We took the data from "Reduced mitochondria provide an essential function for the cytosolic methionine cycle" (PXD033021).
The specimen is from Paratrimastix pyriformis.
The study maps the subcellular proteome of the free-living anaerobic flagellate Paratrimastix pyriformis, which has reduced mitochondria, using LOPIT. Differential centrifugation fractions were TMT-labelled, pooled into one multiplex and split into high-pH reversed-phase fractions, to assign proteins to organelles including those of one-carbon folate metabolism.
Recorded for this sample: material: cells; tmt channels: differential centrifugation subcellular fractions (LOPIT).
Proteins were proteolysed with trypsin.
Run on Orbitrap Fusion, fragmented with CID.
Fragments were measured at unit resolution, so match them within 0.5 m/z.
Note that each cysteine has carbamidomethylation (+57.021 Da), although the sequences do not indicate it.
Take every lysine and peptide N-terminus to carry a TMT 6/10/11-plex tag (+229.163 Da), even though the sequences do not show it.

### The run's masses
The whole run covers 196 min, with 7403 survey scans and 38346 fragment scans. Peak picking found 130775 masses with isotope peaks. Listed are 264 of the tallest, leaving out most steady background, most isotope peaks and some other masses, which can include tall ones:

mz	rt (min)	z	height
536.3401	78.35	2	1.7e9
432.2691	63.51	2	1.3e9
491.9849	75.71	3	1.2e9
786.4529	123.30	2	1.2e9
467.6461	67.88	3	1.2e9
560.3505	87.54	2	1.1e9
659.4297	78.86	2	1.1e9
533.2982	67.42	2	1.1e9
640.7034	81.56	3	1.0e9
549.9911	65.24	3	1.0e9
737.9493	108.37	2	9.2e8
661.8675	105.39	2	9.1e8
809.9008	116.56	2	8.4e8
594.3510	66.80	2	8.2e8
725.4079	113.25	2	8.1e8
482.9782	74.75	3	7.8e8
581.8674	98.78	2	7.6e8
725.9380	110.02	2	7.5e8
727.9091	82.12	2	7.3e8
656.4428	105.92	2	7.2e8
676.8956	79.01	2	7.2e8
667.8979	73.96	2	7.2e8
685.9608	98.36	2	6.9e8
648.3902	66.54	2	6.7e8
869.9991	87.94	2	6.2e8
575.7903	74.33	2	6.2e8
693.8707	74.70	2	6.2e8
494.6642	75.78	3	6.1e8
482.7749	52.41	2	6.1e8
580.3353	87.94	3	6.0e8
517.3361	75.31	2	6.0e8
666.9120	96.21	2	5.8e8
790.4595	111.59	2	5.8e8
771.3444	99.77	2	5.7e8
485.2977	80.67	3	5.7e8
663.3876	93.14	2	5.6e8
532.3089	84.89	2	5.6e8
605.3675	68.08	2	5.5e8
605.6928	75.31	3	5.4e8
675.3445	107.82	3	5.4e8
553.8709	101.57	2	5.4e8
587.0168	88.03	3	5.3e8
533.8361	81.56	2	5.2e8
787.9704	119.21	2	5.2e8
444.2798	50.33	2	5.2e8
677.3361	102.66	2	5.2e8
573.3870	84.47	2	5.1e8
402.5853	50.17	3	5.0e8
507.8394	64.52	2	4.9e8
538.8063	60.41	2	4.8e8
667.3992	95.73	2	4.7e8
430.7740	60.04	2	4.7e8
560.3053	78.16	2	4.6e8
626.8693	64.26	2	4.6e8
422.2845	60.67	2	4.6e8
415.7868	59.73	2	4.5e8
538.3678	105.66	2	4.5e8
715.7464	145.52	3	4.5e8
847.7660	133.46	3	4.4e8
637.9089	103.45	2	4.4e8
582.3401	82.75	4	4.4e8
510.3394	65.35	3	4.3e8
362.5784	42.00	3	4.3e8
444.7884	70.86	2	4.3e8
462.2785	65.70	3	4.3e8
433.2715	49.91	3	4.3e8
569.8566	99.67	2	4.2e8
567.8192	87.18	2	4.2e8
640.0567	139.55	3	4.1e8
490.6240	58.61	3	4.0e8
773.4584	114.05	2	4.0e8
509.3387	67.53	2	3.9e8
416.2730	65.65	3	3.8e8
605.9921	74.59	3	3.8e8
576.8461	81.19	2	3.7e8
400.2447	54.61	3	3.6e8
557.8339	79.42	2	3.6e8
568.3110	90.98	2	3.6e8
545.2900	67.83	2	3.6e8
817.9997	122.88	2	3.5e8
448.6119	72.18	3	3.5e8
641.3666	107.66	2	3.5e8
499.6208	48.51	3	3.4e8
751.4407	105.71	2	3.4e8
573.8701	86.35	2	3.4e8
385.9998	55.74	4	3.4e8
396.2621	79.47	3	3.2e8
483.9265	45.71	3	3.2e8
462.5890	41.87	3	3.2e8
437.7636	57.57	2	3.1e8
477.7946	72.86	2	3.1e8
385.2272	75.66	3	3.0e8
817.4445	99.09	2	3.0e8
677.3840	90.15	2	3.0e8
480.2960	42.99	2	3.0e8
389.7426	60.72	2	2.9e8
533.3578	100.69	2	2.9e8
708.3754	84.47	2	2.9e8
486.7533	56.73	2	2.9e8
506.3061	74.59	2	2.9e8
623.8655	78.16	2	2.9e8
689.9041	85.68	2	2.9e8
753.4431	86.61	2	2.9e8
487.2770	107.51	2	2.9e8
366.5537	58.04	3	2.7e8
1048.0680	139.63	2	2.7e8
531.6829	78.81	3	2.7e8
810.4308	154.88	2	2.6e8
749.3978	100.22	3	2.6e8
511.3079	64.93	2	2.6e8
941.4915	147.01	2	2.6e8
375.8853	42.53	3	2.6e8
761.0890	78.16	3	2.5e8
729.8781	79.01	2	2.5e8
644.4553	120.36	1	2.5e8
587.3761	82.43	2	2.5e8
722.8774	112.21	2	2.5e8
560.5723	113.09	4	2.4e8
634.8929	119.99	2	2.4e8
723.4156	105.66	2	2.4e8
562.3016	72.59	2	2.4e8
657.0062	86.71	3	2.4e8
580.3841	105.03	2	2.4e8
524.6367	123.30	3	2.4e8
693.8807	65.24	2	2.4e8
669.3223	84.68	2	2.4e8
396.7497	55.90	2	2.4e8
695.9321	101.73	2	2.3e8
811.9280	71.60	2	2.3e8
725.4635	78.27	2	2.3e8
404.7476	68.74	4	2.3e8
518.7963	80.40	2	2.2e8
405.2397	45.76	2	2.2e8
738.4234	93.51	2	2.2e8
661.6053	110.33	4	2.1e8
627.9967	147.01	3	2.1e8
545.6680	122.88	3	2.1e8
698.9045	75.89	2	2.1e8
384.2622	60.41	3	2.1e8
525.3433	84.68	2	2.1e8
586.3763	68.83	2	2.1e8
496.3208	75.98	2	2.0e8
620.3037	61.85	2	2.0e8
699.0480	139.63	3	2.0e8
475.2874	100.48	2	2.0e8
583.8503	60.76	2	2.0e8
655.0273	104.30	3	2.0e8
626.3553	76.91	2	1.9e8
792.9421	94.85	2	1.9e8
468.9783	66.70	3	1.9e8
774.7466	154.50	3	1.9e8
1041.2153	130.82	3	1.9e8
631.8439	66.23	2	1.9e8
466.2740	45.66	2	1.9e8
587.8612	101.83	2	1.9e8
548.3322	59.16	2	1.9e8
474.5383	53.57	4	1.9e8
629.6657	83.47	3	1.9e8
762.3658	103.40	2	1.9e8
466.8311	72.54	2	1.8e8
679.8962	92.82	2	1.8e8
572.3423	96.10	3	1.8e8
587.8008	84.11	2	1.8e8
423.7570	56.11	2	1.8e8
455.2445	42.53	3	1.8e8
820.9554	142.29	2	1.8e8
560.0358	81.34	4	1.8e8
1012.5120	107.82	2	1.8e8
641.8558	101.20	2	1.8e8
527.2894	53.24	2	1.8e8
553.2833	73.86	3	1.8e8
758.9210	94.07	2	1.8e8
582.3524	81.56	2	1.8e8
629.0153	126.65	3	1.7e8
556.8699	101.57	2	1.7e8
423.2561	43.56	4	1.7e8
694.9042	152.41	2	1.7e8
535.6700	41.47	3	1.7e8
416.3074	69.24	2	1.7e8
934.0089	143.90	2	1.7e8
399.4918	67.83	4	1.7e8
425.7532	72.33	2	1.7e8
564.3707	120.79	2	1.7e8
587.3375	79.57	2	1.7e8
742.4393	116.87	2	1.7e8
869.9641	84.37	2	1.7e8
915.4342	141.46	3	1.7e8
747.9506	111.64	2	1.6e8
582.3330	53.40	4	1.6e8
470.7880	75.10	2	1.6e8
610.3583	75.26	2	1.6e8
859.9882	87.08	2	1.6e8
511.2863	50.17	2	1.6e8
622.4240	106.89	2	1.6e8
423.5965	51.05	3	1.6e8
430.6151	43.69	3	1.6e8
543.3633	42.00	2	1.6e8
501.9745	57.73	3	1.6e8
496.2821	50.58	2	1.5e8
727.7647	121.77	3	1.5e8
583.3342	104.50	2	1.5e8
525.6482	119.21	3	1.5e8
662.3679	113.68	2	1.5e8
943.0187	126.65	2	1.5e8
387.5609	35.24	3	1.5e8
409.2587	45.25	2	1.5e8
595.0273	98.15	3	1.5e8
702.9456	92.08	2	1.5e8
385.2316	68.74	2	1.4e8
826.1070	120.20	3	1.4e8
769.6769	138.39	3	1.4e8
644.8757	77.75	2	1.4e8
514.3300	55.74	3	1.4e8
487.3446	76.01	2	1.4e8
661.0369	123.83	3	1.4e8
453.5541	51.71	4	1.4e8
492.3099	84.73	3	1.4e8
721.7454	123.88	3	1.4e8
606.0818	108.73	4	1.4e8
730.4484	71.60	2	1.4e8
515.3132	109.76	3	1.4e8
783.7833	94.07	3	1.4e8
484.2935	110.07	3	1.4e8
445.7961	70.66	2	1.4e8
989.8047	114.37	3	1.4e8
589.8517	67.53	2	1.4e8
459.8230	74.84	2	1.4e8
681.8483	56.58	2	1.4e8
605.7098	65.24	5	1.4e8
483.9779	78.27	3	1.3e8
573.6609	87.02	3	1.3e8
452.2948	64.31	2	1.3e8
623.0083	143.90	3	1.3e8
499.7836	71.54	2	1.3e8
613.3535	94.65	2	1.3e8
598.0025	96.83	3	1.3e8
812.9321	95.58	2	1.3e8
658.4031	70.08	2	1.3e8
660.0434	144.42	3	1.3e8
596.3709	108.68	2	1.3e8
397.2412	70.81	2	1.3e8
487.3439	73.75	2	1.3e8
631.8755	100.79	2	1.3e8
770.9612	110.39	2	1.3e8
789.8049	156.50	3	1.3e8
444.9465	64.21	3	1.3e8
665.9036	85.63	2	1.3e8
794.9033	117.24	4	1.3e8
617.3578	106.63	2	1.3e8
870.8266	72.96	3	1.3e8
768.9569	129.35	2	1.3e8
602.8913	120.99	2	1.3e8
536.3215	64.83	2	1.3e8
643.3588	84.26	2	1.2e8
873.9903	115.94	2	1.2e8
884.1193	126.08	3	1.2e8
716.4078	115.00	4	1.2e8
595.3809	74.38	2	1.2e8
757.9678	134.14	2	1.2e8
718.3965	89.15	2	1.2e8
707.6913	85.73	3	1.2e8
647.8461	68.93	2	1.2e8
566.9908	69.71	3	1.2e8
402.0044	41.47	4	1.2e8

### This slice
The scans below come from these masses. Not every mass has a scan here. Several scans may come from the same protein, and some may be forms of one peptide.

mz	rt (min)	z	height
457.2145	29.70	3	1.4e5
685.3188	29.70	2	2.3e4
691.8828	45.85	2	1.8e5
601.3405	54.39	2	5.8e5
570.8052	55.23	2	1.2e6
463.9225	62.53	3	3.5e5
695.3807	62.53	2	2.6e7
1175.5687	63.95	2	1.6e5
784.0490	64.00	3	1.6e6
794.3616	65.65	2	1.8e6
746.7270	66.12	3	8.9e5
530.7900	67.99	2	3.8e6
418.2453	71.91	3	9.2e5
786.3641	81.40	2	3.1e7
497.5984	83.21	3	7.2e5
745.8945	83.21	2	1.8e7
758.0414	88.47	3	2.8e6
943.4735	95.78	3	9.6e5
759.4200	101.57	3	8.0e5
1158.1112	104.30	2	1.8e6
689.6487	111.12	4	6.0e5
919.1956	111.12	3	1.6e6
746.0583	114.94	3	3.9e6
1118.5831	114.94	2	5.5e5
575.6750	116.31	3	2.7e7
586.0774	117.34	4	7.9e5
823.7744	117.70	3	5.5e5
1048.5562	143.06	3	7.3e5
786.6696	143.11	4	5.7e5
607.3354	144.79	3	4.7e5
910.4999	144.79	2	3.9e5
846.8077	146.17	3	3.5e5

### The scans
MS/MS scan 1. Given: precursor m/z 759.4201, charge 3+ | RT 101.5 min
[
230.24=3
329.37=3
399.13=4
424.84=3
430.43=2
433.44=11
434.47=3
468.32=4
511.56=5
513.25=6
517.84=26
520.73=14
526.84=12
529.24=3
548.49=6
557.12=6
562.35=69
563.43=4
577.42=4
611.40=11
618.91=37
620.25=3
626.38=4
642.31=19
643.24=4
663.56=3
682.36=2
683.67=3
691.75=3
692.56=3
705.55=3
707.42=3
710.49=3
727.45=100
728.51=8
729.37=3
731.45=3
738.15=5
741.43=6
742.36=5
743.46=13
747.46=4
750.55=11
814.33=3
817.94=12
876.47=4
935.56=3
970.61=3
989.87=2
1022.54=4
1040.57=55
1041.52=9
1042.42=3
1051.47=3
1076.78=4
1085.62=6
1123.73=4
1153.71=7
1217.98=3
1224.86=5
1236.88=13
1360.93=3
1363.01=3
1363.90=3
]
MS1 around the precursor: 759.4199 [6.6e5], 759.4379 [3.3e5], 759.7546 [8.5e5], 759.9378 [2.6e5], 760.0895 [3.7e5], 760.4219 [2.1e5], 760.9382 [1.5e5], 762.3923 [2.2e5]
Proposed sequence: AAPAAPTGSVALPEATPQEIR (0.90)
Protein: EamA family transporter (PAPYR_1355, A0ABQ8UUF6)
Annotation: b10-H2O^2 = 517.84, y9^2 = 520.73, b10^2 = 526.84, b11^2 = 562.35, y10^2 = 577.42, b5 = 611.40, b12^2 = 618.91, y5 = 642.31, y5 iso1 = 643.24, y6 = 743.46, b16^2 = 817.94, b9-H2O = 935.56, y9-H2O = 1022.54, y9 = 1040.57, y9 iso1 = 1041.52, b11 = 1123.73, y10 = 1153.71, b12 = 1236.88

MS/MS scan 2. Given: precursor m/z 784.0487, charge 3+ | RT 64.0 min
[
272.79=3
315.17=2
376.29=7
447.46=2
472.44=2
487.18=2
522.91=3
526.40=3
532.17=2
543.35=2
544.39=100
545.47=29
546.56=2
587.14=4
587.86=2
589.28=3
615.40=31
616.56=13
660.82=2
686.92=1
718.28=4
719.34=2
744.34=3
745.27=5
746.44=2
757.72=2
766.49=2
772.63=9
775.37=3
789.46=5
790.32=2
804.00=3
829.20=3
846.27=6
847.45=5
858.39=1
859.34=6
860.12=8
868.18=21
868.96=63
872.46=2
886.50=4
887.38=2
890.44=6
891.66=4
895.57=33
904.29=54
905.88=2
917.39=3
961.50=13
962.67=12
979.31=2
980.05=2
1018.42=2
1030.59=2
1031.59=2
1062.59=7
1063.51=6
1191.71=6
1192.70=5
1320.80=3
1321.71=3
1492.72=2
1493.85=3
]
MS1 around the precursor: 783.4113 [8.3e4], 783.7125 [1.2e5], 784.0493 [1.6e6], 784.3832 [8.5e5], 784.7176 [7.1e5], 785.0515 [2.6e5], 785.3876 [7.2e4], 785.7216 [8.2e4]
Proposed sequence: ETEEATATEEGDNEAPAK (0.99)
Protein: DNA-directed RNA polymerase I subunit RPA43 (PAPYR_10513, A0ABQ8U8G3)
Annotation: y3^2 = 272.79, y1 = 376.29, y2 = 447.46, y3-H2O = 526.40, y3 = 544.39, y3 iso1 = 545.47, b3 = 589.28, y4 = 615.40, y4 iso1 = 616.56, b4 = 718.28, b4 iso1 = 719.34, y5 = 744.34, y13-H2O^2 = 772.63, b5 = 789.46, b5 iso1 = 790.32, b13^2 = 804.00, b14-H2O^2 = 859.34, b14^2 = 868.18, b6 = 890.44, b15^2 = 904.29, b7 = 961.50, y8 = 1030.59, b8 = 1062.59, b8 iso1 = 1063.51, b9 = 1191.71, b9 iso1 = 1192.70, b12 = 1492.72

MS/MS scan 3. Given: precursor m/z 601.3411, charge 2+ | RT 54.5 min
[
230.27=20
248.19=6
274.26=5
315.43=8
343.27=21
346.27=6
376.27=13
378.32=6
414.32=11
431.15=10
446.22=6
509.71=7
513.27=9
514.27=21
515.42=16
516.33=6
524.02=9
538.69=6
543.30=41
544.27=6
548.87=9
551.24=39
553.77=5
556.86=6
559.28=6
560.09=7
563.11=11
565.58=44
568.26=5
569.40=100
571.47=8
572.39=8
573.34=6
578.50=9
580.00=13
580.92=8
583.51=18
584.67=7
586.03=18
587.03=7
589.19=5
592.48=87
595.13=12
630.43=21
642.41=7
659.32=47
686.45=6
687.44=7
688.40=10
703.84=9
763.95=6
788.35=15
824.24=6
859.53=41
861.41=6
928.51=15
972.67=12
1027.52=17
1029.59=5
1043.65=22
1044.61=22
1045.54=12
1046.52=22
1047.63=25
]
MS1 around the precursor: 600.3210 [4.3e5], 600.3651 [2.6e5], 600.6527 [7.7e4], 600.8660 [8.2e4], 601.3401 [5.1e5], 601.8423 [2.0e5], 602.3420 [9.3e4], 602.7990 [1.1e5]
Proposed sequence: LAESPSNVR (0.99)
Protein: RING-type domain-containing protein (PAPYR_977, A0ABQ8UT91)
Annotation: y2 = 274.26, b1 = 343.27, b2 = 414.32, b3 = 543.30, b3 iso1 = 544.27, y5 = 572.39, precursor-H2O^2 = 592.48, b4 = 630.43, y6-NH3 = 642.41, y6 = 659.32, y7 = 788.35, y8 = 859.53, b7 = 928.51, b8 = 1027.52

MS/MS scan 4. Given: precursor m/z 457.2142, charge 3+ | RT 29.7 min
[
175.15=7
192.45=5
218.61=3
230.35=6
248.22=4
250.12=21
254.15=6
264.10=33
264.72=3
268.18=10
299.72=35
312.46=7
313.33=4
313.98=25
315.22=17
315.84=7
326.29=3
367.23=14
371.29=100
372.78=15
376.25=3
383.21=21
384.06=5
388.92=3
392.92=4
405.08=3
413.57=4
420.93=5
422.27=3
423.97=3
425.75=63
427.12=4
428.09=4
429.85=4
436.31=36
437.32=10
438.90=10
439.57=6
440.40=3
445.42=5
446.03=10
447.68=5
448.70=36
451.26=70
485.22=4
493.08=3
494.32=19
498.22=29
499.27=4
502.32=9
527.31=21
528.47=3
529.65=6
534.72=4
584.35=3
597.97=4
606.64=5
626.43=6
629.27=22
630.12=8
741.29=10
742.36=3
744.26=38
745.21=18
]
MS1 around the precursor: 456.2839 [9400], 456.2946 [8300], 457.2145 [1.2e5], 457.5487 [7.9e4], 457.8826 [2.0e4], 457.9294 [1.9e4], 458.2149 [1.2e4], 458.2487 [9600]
Proposed sequence: HCVDMDAHR (0.99)
Protein: Elongator complex protein 1 (PAPYR_4137, A0ABQ8UKK3)
Annotation: y1 = 175.15, y4^2 = 250.12, b2^2 = 264.10, b3^2 = 313.98, b1 = 367.23, b4^2 = 371.29, y6^2 = 372.78, y3 = 383.21, y3 iso1 = 384.06, y7^2 = 422.27, precursor-H2O^3 = 451.26, b6^2 = 494.32, y4 = 498.22, y8^2 = 502.32, b2 = 527.31, b2 iso1 = 528.47, b3 = 626.43, y5 = 629.27, y5 iso1 = 630.12, b4 = 741.29, b4 iso1 = 742.36, y6 = 744.26, y6 iso1 = 745.21

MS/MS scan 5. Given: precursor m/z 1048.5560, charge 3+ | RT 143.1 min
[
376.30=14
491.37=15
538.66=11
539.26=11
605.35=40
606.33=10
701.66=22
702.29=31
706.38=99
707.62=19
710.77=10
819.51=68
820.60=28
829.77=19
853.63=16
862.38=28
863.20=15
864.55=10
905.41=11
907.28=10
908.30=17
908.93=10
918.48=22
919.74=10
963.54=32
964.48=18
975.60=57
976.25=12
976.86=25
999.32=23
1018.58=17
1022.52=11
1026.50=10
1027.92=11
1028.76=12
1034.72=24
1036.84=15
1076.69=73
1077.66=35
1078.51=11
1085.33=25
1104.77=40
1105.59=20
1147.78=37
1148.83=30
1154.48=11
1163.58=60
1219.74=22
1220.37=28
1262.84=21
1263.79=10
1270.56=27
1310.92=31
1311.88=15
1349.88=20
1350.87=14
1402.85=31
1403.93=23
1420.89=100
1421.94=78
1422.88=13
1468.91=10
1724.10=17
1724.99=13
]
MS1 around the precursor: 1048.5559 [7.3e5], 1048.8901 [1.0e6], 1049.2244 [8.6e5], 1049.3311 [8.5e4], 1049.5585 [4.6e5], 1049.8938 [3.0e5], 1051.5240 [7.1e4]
Proposed sequence: TFIADSVIADSAPSASAYATGVITNDK (0.99)
Protein: alkaline phosphatase (PAPYR_6924, A0ABQ8UGM5)
Annotation: y1 = 376.30, y2 = 491.37, y3 = 605.35, y3 iso1 = 606.33, y4 = 706.38, y5 = 819.51, y5 iso1 = 820.60, b15-H2O^2 = 829.77, y15-H2O^2 = 853.63, y15^2 = 862.38, b6 = 864.55, y6 = 918.48, b7 = 963.54, b7 iso1 = 964.48, y7 = 975.60, y18^2 or b18^2 = 999.32, y19^2 or b19^2 = 1034.72, y8 or b8 = 1076.69, b20^2 = 1085.33, b21-H2O^2 = 1104.77, y9 or b9 = 1147.78, b22^2 = 1163.58, b23^2 = 1219.74, b10 = 1262.84, b10 iso1 = 1263.79, b24^2 = 1270.56, y10 = 1310.92, y10 iso1 = 1311.88, b11 = 1349.88, b11 iso1 = 1350.87, b12-H2O = 1402.85, b12-H2O iso1 = 1403.93, b12 = 1420.89, b12 iso1 = 1421.94, y12 = 1468.91, y15 = 1724.10, y15 iso1 = 1724.99

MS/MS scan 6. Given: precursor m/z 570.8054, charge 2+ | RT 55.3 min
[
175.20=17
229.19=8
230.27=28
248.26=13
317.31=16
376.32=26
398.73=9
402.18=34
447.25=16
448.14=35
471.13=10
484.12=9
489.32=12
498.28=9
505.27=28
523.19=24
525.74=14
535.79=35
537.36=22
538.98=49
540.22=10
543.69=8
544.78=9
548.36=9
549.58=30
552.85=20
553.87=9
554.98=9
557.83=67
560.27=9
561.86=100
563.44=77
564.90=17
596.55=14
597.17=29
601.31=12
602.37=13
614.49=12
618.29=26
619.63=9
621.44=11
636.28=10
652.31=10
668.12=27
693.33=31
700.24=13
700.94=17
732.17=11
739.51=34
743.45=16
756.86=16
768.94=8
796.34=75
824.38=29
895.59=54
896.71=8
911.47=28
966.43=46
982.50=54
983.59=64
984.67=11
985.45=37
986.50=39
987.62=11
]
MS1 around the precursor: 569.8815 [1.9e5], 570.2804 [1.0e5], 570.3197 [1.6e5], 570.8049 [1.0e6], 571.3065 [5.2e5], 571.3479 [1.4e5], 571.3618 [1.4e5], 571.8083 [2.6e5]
Proposed sequence: SMGYQVAR (0.99)
Protein: alkaline phosphatase (PAPYR_6924, A0ABQ8UGM5)
Annotation: y1 = 175.20, b1 = 317.31, b2 = 448.14, b3 = 505.27, precursor-H2O^2 = 561.86, y5 = 636.28, y6 = 693.33, b5 = 796.34, y7 = 824.38, b7 = 966.43

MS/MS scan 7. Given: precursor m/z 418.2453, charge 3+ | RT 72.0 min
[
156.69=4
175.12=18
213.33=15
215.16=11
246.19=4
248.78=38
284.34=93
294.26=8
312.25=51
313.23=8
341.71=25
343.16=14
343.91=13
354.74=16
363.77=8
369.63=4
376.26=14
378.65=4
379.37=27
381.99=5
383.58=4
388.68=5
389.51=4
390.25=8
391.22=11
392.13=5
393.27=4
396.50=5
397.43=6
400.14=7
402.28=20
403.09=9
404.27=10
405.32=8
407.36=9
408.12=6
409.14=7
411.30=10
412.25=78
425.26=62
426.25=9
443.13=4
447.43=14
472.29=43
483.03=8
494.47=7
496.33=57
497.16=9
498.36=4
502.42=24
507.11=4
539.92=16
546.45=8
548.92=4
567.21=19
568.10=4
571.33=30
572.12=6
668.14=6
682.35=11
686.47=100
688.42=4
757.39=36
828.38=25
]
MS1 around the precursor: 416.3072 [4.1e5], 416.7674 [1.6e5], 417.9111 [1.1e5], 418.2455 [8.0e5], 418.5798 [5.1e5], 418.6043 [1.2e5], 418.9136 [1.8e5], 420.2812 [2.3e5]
Proposed sequence: IEVDAALHR (0.99)
Protein: Elongator complex protein 1 (PAPYR_4137, A0ABQ8UKK3)
Annotation: y2^2 = 156.69, y1 = 175.12, y3^2 = 213.33, y4^2 = 248.78, y5^2 = 284.34, y2 = 312.25, y6^2 = 341.71, b1 = 343.16, b5^2 = 379.37, y7^2 = 391.22, precursor-H2O^3 = 412.25, y3 = 425.26, y3 iso1 = 426.25, b2 = 472.29, y4 = 496.33, y4 iso1 = 497.16, b8^2 = 539.92, y5 = 567.21, y5 iso1 = 568.10, b3 = 571.33, y6 = 682.35, b4 = 686.47, b5 = 757.39, b6 = 828.38

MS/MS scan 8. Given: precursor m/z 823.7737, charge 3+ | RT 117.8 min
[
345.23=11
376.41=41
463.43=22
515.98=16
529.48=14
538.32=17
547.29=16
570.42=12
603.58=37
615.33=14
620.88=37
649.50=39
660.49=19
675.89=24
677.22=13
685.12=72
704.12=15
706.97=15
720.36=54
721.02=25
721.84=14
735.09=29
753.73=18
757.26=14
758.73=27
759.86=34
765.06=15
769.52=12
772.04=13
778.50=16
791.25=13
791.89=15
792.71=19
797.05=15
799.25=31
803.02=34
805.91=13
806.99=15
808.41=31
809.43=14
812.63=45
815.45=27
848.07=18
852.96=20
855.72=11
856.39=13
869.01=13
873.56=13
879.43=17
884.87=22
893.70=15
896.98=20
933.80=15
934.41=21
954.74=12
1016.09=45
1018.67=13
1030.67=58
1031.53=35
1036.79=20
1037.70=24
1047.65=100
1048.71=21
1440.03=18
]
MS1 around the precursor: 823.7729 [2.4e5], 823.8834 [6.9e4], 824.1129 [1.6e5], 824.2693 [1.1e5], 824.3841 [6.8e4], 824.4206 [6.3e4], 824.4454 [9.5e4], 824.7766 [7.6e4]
Proposed sequence: ATSTTMASLFGAAPAQEAASK (0.90)
Protein: RING-type domain-containing protein (PAPYR_977, A0ABQ8UT91)
Annotation: y1 = 376.41, y2 = 463.43, y8^2 = 515.98, y11^2 = 615.33, b10^2 = 620.88, b11^2 = 649.50, b12-H2O^2 = 675.89, b12^2 = 685.12, b13^2 = 720.36, b14-H2O^2 = 759.86, b7 = 893.70, y8 = 1030.67, y8 iso1 = 1031.53, b20^2 = 1047.65, b13 = 1440.03

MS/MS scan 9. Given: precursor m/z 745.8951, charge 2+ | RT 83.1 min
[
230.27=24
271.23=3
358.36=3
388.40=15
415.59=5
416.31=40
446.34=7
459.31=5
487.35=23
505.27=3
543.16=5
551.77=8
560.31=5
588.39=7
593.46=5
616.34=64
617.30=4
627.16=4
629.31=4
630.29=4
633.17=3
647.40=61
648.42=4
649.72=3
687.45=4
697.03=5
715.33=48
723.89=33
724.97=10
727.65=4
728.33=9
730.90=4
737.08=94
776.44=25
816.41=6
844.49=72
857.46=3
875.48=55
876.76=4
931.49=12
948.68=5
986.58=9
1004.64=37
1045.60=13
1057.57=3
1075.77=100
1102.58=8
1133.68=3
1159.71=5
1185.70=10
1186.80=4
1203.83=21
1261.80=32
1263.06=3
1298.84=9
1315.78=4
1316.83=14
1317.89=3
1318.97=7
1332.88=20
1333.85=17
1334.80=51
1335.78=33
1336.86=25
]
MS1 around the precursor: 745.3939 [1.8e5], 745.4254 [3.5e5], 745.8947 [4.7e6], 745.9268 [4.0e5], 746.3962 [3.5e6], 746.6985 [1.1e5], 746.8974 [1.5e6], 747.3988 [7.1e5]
Proposed sequence: WAEVESNGTIR (0.99)
Protein: Polymer-forming cytoskeletal family protein (PAPYR_5260, A0ABQ8UIC7)
Annotation: y2-NH3 = 271.23, a1 = 388.40, b1 = 416.31, y4 = 446.34, a2 = 459.31, b2 = 487.35, y5 = 560.31, a3 = 588.39, b3 = 616.34, b3 iso1 = 617.30, y6-H2O = 629.31, y6-NH3 = 630.29, y6 = 647.40, y6 iso1 = 648.42, a4 = 687.45, b4 = 715.33, precursor-H2O^2 = 737.08, y7 = 776.44, a5 = 816.41, b5 = 844.49, y8-H2O = 857.46, y8 = 875.48, b6 = 931.49, y9-H2O = 986.58, y9 = 1004.64, b7 = 1045.60, y10-H2O = 1057.57, y10 = 1075.77, b8 = 1102.58, b9-H2O = 1185.70, b9-H2O iso1 = 1186.80, b9 = 1203.83, b10-H2O = 1298.84, b10 = 1316.83, b10 iso1 = 1317.89

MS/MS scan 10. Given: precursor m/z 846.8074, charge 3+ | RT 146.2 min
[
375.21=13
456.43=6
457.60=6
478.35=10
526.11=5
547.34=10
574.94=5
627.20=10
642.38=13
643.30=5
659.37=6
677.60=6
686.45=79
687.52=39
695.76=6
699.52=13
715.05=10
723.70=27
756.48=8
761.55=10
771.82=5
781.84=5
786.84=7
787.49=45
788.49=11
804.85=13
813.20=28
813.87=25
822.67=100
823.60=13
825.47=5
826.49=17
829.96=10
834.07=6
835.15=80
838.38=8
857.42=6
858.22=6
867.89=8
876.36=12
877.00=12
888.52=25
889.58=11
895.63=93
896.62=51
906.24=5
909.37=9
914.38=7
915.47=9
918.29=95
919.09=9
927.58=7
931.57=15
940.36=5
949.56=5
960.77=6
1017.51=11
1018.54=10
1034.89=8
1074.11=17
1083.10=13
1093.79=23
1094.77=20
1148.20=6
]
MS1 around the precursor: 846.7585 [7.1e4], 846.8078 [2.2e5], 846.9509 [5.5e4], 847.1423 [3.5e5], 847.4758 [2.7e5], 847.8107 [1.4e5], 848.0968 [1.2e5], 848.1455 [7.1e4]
Proposed sequence: LISVGPVPTPSLMETTPTIEAR (0.99)
Protein: alkaline phosphatase (PAPYR_6924, A0ABQ8UGM5)
Annotation: y3 = 375.21, b2 = 456.43, y10^2 = 574.94, b4 = 642.38, b4 iso1 = 643.30, y6 = 686.45, y6 iso1 = 687.52, b5 = 699.52, y13^2 = 723.70, b13^2 = 761.55, y7 = 787.49, y7 iso1 = 788.49, y15^2 = 822.67, y8 = 888.52, y8 iso1 = 889.58, b7 = 895.63, b7 iso1 = 896.62, b16-H2O^2 = 918.29, y9 = 1017.51, b9 = 1093.79, b9 iso1 = 1094.77

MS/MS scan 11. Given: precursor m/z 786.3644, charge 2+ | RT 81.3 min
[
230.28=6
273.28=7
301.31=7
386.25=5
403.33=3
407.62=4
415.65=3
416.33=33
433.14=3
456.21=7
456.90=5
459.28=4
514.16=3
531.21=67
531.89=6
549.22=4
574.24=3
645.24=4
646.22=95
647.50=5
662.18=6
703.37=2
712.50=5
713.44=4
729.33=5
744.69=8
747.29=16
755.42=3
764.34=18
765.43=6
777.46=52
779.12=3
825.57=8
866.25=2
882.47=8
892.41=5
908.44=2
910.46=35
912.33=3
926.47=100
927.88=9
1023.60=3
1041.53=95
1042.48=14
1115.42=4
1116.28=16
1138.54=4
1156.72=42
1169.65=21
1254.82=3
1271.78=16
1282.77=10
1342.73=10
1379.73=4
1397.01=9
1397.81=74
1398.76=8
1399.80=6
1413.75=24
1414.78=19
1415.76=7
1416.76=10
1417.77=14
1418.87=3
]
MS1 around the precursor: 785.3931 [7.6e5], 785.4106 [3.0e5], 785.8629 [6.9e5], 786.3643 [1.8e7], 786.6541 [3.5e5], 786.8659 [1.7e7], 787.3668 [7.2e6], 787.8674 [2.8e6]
Proposed sequence: ADDDTYMQLDR (0.99)
Protein: Hexosyltransferase (PAPYR_10040, A0ABQ8U6T3)
Annotation: b1 = 301.31, y3-NH3 = 386.25, y3 = 403.33, b2 = 416.33, b3 or y4 = 531.21, b4 = 646.22, b5-H2O = 729.33, b5 = 747.29, precursor-H2O^2 = 777.46, y6 = 825.57, a6 = 882.47, b6-H2O = 892.41, y7-H2O = 908.44, b6 = 910.46, y7 = 926.47, y8 = 1041.53, y8 iso1 = 1042.48, y9-H2O = 1138.54, y9 = 1156.72, b8 = 1169.65, y10 = 1271.78, b9 = 1282.77, b10-H2O = 1379.73, b10 = 1397.81, b10 iso1 = 1398.76

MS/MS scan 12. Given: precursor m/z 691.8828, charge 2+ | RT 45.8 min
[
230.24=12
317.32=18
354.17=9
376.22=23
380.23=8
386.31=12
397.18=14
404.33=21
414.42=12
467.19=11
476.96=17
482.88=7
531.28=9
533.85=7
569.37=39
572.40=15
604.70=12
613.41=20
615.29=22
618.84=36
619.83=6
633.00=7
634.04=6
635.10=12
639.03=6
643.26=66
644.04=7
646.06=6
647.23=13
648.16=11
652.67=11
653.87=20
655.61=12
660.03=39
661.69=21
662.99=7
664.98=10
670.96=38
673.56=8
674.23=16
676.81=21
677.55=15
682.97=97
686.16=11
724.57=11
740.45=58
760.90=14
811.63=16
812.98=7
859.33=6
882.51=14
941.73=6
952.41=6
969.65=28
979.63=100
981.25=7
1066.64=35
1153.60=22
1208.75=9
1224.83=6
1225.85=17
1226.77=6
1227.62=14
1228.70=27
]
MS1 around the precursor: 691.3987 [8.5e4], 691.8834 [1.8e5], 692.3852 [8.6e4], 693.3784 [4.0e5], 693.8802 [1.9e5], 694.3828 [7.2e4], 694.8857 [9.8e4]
Proposed sequence: SSPAAPASAPAAR (0.99)
Protein: BCD1 alpha/beta domain-containing protein (PAPYR_5598, A0ABQ8UPJ5)
Annotation: b1 or y3 = 317.32, a2 = 376.22, b2-H2O = 386.31, b2 = 404.33, y4 = 414.42, y12^2 = 533.85, y6 or b4 = 572.40, y7 or b5 = 643.26, precursor-H2O^2 = 682.97, y8 = 740.45, y9 or b7 = 811.63, y10 = 882.51, b9 = 969.65, y11 = 979.63, y12 = 1066.64, b12 = 1208.75

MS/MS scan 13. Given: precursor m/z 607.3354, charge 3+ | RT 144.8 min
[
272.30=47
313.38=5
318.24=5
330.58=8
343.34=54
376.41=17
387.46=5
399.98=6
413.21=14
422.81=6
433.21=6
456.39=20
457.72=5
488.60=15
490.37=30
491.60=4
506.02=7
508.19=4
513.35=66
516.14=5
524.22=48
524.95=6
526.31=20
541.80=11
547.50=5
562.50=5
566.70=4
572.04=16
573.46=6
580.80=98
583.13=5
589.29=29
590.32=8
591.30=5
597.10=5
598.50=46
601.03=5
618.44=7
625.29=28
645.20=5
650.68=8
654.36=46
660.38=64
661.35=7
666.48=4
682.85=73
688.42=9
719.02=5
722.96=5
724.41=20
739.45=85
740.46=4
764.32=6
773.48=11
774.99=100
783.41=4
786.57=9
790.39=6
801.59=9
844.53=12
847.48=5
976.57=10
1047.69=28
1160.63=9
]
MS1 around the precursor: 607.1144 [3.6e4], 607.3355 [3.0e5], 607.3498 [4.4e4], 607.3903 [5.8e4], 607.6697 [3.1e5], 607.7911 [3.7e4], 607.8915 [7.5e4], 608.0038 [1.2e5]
Proposed sequence: FGLAGDGEAIFGLAPR (0.99)
Protein: Elongator complex protein 1 (PAPYR_4137, A0ABQ8UKK3)
Annotation: y2 = 272.30, y3 = 343.34, y7^2 = 387.46, y8^2 = 422.81, y4 = 456.39, b8^2 = 488.60, y5 = 513.35, b9^2 = 524.22, b3 = 547.50, b10-H2O^2 = 572.04, y11^2 = 573.46, b10^2 = 580.80, b4 = 618.44, b11^2 = 654.36, y6 = 660.38, y6 iso1 = 661.35, b12^2 = 682.85, b13^2 = 739.45, y7 = 773.48, b14^2 = 774.99, b6 = 790.39, y8 = 844.53, b7 = 847.48, b8 = 976.57, b9 = 1047.69, b10 = 1160.63

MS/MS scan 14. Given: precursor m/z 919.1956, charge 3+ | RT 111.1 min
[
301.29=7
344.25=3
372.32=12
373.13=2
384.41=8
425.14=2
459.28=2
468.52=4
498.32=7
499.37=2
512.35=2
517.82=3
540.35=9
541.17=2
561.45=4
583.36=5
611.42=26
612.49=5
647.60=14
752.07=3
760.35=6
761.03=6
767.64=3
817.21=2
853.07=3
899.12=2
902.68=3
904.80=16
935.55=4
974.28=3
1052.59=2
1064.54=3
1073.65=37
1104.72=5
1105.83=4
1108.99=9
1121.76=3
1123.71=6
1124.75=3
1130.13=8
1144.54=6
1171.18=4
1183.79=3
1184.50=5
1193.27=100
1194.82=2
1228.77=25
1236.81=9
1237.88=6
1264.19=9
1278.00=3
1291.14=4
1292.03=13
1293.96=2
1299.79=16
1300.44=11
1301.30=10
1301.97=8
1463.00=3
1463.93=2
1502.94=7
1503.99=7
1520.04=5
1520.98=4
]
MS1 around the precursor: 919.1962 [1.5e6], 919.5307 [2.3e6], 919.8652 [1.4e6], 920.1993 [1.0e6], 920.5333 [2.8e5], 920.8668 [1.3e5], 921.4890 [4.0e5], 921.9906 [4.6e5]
Relative to scan 1, the neutral mass is about 479.33 Da heavier. Shared peaks include that scan's b5, b11 and b12. Moved by the same mass, divided by the ion's charge: scan 1's y5 to 1121.76 (y9 here), y9 to 1520.04 (y13 here), y10^2 to 817.21 (y14^2 here).
Proposed sequence: AAPAAPTGSVALPEATPQEIRPILR (0.99)
Protein: EamA family transporter (PAPYR_1355, A0ABQ8UUF6)
Annotation: b1 = 301.29, a2 = 344.25, b2 = 372.32, b2 iso1 = 373.13, y4 = 498.32, y4 iso1 = 499.37, b4 = 540.35, b4 iso1 = 541.17, y9^2 = 561.45, b5 = 611.42, b5 iso1 = 612.49, y11^2 = 647.60, y14^2 = 817.21, b9-H2O = 935.55, y18^2 = 974.28, b10 = 1052.59, y9-NH3 = 1104.72, y9-NH3 iso1 = 1105.83, y21^2 = 1108.99, y9 = 1121.76, b11 = 1123.71, b11 iso1 = 1124.75, b12 = 1236.81, b12 iso1 = 1237.88, y11 = 1293.96, b14 = 1463.00, b14 iso1 = 1463.93, y13-NH3 = 1502.94, y13-NH3 iso1 = 1503.99, y13 = 1520.04, y13 iso1 = 1520.98

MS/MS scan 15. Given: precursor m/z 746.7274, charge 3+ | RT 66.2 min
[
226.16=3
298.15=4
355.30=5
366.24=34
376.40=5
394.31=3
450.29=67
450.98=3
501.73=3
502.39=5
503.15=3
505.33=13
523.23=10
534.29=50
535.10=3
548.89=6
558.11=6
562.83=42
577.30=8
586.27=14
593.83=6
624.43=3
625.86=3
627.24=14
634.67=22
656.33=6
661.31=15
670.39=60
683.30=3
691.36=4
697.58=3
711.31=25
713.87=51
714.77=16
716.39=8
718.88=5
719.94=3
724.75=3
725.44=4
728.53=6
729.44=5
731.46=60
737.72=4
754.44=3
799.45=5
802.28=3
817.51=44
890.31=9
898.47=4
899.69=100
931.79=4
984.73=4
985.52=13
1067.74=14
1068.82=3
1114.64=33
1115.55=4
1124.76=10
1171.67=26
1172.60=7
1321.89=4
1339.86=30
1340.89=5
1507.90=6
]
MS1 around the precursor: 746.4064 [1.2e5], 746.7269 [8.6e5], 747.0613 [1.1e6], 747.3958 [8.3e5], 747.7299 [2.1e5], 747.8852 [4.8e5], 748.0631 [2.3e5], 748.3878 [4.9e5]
Proposed sequence: QTEQTPAEGPAPAPEEK (0.99)
Protein: Uncharacterized protein (PAPYR_1050, A0ABQ8UTF4)
Annotation: y4^2 = 366.24, y1 = 376.40, y6^2 = 450.29, y2 = 505.33, y8^2 = 534.29, b8-H2O^2 = 548.89, b8^2 = 558.11, y9^2 = 562.83, b9-H2O^2 = 577.30, b9^2 = 586.27, b10-H2O^2 = 625.86, y10^2 = 627.24, y3 or b10^2 = 634.67, b11-H2O^2 = 661.31, b11^2 = 670.39, y12^2 = 711.31, b4 = 716.39, b12^2 = 718.88, y4 = 731.46, b13^2 = 754.44, b5-H2O = 799.45, b5 = 817.51, y15^2 = 890.31, y6 = 899.69, b7 = 985.52, y8 = 1067.74, y8 iso1 = 1068.82, b8 = 1114.64, b8 iso1 = 1115.55, y9 = 1124.76, b9 = 1171.67, b9 iso1 = 1172.60, b11 = 1339.86, b11 iso1 = 1340.89, b13 = 1507.90

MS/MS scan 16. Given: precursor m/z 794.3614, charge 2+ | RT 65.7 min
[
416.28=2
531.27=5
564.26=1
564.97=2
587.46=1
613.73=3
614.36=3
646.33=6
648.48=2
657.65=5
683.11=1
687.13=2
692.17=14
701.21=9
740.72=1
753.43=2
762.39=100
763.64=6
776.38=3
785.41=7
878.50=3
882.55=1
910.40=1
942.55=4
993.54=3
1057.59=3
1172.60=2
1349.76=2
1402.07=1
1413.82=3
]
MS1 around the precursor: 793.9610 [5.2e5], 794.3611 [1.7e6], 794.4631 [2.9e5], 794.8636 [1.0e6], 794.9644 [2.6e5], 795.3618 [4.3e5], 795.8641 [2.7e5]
Against scan 11, the neutral mass is about 15.99 Da heavier. Recurring here: scan 11's b2 and b4. Shifted by that mass: that scan's b10 to 1413.82, y7 to 942.55.
Proposed sequence: ADDDTYM[Oxidation]QLDR (0.90)
Protein: Hexosyltransferase (PAPYR_10040, A0ABQ8U6T3)
Annotation: b2 = 416.28, b4 = 646.33, precursor-H2O^2 = 785.41, y7 = 942.55, b10 = 1413.82

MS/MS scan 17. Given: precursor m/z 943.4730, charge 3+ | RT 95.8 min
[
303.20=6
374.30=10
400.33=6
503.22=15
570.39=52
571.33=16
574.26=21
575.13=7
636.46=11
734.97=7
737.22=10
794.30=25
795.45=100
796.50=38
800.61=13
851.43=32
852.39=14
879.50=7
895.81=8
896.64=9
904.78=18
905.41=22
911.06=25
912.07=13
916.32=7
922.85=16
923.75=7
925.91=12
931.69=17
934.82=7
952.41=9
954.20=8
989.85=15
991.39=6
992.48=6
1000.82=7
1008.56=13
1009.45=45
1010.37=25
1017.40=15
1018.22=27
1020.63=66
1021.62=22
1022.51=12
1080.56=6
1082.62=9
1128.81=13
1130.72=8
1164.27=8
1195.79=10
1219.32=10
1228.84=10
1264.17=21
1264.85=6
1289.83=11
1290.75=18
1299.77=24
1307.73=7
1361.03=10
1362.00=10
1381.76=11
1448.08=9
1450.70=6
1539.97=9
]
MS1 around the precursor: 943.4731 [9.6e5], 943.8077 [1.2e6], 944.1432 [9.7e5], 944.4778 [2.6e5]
Proposed sequence: VAGLPQPQPTAASGEDAGTGGYAEAAGR (0.99)
Protein: Elongator complex protein 1 (PAPYR_4137, A0ABQ8UKK3)
Annotation: y3 = 303.20, y4 = 374.30, b2 = 400.33, y5 = 503.22, b4 = 570.39, b4 iso1 = 571.33, y6 = 574.26, y6 iso1 = 575.13, y16^2 = 734.97, y7 = 737.22, y8 = 794.30, b6 = 795.45, b6 iso1 = 796.50, y9 = 851.43, y9 iso1 = 852.39, y20^2 = 904.78, y10 = 952.41, b19^2 = 989.85, y11-H2O = 991.39, y11-NH3 = 992.48, y22-H2O^2 = 1008.56, y11 = 1009.45, y11 iso1 = 1010.37, y22^2 = 1017.40, b20^2 = 1018.22, b8 = 1020.63, b8 iso1 = 1021.62, y12 = 1080.56, b11 = 1289.83, y16-H2O = 1450.70

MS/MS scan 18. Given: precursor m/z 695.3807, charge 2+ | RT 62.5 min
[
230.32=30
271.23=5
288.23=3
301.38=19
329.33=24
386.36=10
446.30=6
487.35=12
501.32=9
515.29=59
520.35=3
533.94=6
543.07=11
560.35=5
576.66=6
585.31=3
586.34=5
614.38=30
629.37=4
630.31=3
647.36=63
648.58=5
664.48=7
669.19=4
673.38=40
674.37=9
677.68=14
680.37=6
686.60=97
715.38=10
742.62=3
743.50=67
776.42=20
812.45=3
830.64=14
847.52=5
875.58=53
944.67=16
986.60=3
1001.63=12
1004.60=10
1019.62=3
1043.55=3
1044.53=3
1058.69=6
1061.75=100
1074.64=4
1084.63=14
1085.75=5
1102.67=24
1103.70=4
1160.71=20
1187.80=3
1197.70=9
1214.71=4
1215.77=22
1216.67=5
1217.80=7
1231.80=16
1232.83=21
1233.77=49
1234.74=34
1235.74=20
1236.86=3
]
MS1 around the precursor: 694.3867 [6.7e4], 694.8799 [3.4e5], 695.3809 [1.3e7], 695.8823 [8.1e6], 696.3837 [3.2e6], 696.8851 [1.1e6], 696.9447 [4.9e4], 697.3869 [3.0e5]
Proposed sequence: VGEVESNGTIR (0.99)
Protein: Polymer-forming cytoskeletal family protein (PAPYR_5260, A0ABQ8UIC7)
Annotation: y2-NH3 = 271.23, y2 = 288.23, a1 = 301.38, b1 = 329.33, b2 = 386.36, y4 = 446.30, a3 = 487.35, b3 = 515.29, y5 = 560.35, a4 = 586.34, b4 = 614.38, y6-H2O = 629.37, y6 = 647.36, precursor-H2O^2 = 686.60, b5 = 743.50, y7 = 776.42, b6-H2O = 812.45, b6 = 830.64, y8 = 875.58, b7 = 944.67, y9-H2O = 986.60, b8 = 1001.63, y9 = 1004.60, y10-H2O = 1043.55, y10 = 1061.75, a9 = 1074.64, b9-H2O = 1084.63, b9 = 1102.67, b9 iso1 = 1103.70, a10 = 1187.80, b10-H2O = 1197.70, b10 = 1215.77, b10 iso1 = 1216.67

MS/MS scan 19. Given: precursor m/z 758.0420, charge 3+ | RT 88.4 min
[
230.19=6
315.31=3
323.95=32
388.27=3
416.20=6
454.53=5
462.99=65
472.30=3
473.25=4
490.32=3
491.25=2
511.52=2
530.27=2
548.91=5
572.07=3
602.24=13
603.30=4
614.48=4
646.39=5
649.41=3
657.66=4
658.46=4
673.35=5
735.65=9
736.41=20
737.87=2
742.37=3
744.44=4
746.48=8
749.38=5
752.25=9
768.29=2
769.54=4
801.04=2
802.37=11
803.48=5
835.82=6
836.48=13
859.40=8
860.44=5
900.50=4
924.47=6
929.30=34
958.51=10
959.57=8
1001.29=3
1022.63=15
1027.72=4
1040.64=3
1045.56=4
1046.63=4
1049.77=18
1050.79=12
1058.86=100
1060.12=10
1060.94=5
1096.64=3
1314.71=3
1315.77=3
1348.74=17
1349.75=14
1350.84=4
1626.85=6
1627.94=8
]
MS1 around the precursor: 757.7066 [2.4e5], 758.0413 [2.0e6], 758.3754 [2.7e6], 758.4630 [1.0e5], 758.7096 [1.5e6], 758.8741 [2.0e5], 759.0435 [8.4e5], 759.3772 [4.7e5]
Proposed sequence: WGEAEGVSMGDYDNKR (0.99)
Protein: Polymer-forming cytoskeletal family protein (PAPYR_5260, A0ABQ8UIC7)
Annotation: y3^2 = 323.95, a1 = 388.27, b1 = 416.20, y5^2 = 462.99, b2 = 473.25, y7^2 = 548.91, b3 = 602.24, b3 iso1 = 603.30, y8^2 = 614.48, y3 = 646.39, b4 = 673.35, y11^2 = 735.65, y4-NH3 = 744.44, precursor-H2O^3 = 752.25, b5 = 802.37, b5 iso1 = 803.48, y13^2 = 835.82, b6 = 859.40, b6 iso1 = 860.44, y14^2 = 900.50, y5 = 924.47, y15^2 = 929.30, b7 = 958.51, b7 iso1 = 959.57, y6-NH3 = 1022.63, b8 = 1045.56, b15^2 = 1049.77, y7 = 1096.64, y9 = 1314.71, b11 = 1348.74, b11 iso1 = 1349.75

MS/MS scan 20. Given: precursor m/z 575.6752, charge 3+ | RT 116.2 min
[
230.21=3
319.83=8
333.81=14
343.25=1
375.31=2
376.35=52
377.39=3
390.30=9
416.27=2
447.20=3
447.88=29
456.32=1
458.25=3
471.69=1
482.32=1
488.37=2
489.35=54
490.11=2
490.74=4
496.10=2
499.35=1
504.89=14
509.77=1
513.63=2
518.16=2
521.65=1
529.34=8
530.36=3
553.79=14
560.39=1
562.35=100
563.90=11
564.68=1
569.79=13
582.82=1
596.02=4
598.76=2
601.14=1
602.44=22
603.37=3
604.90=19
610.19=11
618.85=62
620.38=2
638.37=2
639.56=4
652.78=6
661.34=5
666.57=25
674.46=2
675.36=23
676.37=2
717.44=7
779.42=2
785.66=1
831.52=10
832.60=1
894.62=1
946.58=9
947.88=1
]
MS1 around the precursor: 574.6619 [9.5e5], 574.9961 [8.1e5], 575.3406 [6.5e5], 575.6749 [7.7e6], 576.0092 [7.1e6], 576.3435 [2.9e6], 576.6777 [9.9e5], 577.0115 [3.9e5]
Proposed sequence: WLHLDNDLIK (0.99)
Protein: Hexosyltransferase (PAPYR_10040, A0ABQ8U6T3)
Annotation: b3^2 = 333.81, y1 = 376.35, y1 iso1 = 377.39, b4^2 = 390.30, b5^2 = 447.88, y2 = 489.35, b6^2 = 504.89, b2 = 529.34, b7^2 = 562.35, precursor-H2O^3 = 569.79, y3 = 602.44, y3 iso1 = 603.37, b8^2 = 618.85, a3 = 638.37, b9-H2O^2 or b3 = 666.57, b9^2 = 675.36, y4 = 717.44, b4 = 779.42, y5 = 831.52, y5 iso1 = 832.60, y6 = 946.58

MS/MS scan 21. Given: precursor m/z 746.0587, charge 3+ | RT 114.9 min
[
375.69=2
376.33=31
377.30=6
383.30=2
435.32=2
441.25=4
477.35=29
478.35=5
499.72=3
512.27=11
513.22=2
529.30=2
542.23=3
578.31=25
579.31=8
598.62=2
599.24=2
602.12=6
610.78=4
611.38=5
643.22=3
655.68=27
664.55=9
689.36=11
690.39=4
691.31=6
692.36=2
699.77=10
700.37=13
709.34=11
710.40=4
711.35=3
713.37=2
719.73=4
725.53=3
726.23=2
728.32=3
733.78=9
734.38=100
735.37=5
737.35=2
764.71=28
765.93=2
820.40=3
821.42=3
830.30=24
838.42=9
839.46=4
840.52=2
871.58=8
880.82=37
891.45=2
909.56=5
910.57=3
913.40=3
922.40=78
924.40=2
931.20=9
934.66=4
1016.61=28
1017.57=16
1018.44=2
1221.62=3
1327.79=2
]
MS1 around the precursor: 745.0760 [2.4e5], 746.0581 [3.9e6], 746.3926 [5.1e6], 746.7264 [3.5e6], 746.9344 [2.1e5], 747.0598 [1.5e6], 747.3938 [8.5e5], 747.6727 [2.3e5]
Proposed sequence: ADLCPTEPTLAEMTTK (0.99)
Protein: alkaline phosphatase (PAPYR_6924, A0ABQ8UGM5)
Annotation: y1 = 376.33, y1 iso1 = 377.30, y2 = 477.35, y2 iso1 = 478.35, y7^2 or b3-NH3 = 512.27, b3 = 529.30, y3 = 578.31, y3 iso1 = 579.31, y9^2 = 610.78, b10^2 = 664.55, b4 = 689.36, b4 iso1 = 690.39, b11^2 = 699.77, y4 = 709.34, y4 iso1 = 710.40, b12^2 = 764.71, b13^2 = 830.30, y5 = 838.42, y5 iso1 = 839.46, b14-H2O^2 = 871.58, b14^2 = 880.82, y6-H2O = 891.45, y6 = 909.56, y6 iso1 = 910.57, b15-H2O^2 or b15-NH3^2 = 922.40, b15^2 = 931.20, b7 = 1016.61, b7 iso1 = 1017.57, b10 = 1327.79

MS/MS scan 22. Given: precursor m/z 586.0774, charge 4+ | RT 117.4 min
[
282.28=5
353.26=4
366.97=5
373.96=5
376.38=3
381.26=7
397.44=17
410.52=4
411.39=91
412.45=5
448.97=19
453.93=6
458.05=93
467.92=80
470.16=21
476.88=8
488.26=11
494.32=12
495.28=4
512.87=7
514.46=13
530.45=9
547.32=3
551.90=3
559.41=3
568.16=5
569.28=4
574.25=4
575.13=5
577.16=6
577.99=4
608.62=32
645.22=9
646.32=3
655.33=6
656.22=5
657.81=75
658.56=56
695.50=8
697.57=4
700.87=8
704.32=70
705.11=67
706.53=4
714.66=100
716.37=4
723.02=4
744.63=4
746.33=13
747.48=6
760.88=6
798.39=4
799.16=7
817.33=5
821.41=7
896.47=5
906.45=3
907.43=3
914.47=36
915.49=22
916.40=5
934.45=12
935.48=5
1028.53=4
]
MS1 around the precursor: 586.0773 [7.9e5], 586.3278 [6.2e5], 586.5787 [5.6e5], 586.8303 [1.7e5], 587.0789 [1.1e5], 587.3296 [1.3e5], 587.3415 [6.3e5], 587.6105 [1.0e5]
Proposed sequence: EEVPHIPALVLPATDAFHR (0.99)
Protein: carnosine N-methyltransferase (PAPYR_9280, A0ABQ8UEG2)
Annotation: b5^2 = 411.39, b6^2 = 467.92, b2-H2O or y13^3 = 470.16, b2 = 488.26, y9^2 = 514.46, y4 = 530.45, a3 = 559.41, b9^2 = 608.62, y5 = 645.22, y5 iso1 = 646.32, b10^2 = 657.81, y13^2 = 704.32, b11^2 = 714.66, y6 = 746.33, y6 iso1 = 747.48, y14^2 = 760.88, y7 = 817.33, b5 = 821.41, y8-H2O = 896.47, y8 = 914.47, y8 iso1 = 915.49, b6 = 934.45, b6 iso1 = 935.48

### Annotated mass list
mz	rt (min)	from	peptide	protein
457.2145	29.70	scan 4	HCVDMDAHR	Elongator complex protein 1 (A0ABQ8UKK3)
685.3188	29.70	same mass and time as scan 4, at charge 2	HCVDMDAHR	Elongator complex protein 1 (A0ABQ8UKK3)
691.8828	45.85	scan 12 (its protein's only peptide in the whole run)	SSPAAPASAPAAR	BCD1 alpha/beta domain-containing protein (A0ABQ8UPJ5) (rests on one peptide)
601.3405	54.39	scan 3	LAESPSNVR	RING-type domain-containing protein (A0ABQ8UT91)
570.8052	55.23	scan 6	SMGYQVAR	alkaline phosphatase (A0ABQ8UGM5)
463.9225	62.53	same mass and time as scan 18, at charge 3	VGEVESNGTIR	Polymer-forming cytoskeletal family protein (A0ABQ8UIC7)
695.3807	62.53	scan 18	VGEVESNGTIR	Polymer-forming cytoskeletal family protein (A0ABQ8UIC7)
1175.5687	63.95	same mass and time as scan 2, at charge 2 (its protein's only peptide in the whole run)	ETEEATATEEGDNEAPAK	DNA-directed RNA polymerase I subunit RPA43 (A0ABQ8U8G3) (rests on one peptide)
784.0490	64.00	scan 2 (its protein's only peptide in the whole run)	ETEEATATEEGDNEAPAK	DNA-directed RNA polymerase I subunit RPA43 (A0ABQ8U8G3) (rests on one peptide)
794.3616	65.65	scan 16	ADDDTYM[Oxidation]QLDR	Hexosyltransferase (A0ABQ8U6T3)
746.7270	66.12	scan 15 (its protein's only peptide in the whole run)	QTEQTPAEGPAPAPEEK	Uncharacterized protein (A0ABQ8UTF4) (rests on one peptide)
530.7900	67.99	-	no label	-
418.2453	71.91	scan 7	IEVDAALHR	Elongator complex protein 1 (A0ABQ8UKK3)
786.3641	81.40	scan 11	ADDDTYMQLDR	Hexosyltransferase (A0ABQ8U6T3)
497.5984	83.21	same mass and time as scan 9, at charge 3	WAEVESNGTIR	Polymer-forming cytoskeletal family protein (A0ABQ8UIC7)
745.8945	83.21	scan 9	WAEVESNGTIR	Polymer-forming cytoskeletal family protein (A0ABQ8UIC7)
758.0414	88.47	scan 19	WGEAEGVSMGDYDNKR	Polymer-forming cytoskeletal family protein (A0ABQ8UIC7)
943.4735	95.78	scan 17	VAGLPQPQPTAASGEDAGTGGYAEAAGR	Elongator complex protein 1 (A0ABQ8UKK3)
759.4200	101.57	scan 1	AAPAAPTGSVALPEATPQEIR	EamA family transporter (A0ABQ8UUF6)
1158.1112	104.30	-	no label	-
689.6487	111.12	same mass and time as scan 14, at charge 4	AAPAAPTGSVALPEATPQEIRPILR	EamA family transporter (A0ABQ8UUF6)
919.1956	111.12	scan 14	AAPAAPTGSVALPEATPQEIRPILR	EamA family transporter (A0ABQ8UUF6)
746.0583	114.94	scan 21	ADLCPTEPTLAEMTTK	alkaline phosphatase (A0ABQ8UGM5)
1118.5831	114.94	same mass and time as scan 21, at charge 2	ADLCPTEPTLAEMTTK	alkaline phosphatase (A0ABQ8UGM5)
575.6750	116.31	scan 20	WLHLDNDLIK	Hexosyltransferase (A0ABQ8U6T3)
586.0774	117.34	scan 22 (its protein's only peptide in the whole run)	EEVPHIPALVLPATDAFHR	carnosine N-methyltransferase (A0ABQ8UEG2) (rests on one peptide)
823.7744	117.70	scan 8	ATSTTMASLFGAAPAQEAASK	RING-type domain-containing protein (A0ABQ8UT91)
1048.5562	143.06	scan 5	TFIADSVIADSAPSASAYATGVITNDK	alkaline phosphatase (A0ABQ8UGM5)
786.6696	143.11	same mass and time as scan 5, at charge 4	TFIADSVIADSAPSASAYATGVITNDK	alkaline phosphatase (A0ABQ8UGM5)
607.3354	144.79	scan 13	FGLAGDGEAIFGLAPR	Elongator complex protein 1 (A0ABQ8UKK3)
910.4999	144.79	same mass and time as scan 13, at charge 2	FGLAGDGEAIFGLAPR	Elongator complex protein 1 (A0ABQ8UKK3)
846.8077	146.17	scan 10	LISVGPVPTPSLMETTPTIEAR	alkaline phosphatase (A0ABQ8UGM5)

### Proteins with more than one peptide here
- Scans 1 and 14: 2 peptides of EamA family transporter (PAPYR_1355, A0ABQ8UUF6). These scans cover residues 382-406 of its 470 residues.
- Scans 3 and 8: 2 peptides of RING-type domain-containing protein (PAPYR_977, A0ABQ8UT91). These scans cover residues 1504-1512 and 2367-2387 of its 2506 residues.
- Scans 4, 7, 13 and 17: 4 peptides of Elongator complex protein 1 (PAPYR_4137, A0ABQ8UKK3). These scans cover residues 23-31, 657-672, 1109-1117 and 1279-1306 of its 1558 residues.
- Scans 5, 6, 10 and 21: 4 peptides of alkaline phosphatase (PAPYR_6924, A0ABQ8UGM5). These scans cover residues 89-137, 221-228 and 263-278 of its 635 residues.
- Scans 9, 18 and 19: 3 peptides of Polymer-forming cytoskeletal family protein (PAPYR_5260, A0ABQ8UIC7). These scans cover residues 12-22, 44-54 and 92-107 of its 122 residues.
- Scans 11, 16 and 20: 2 peptides of Hexosyltransferase (PAPYR_10040, A0ABQ8U6T3). These scans cover residues 199-209 and 268-277 of its 344 residues.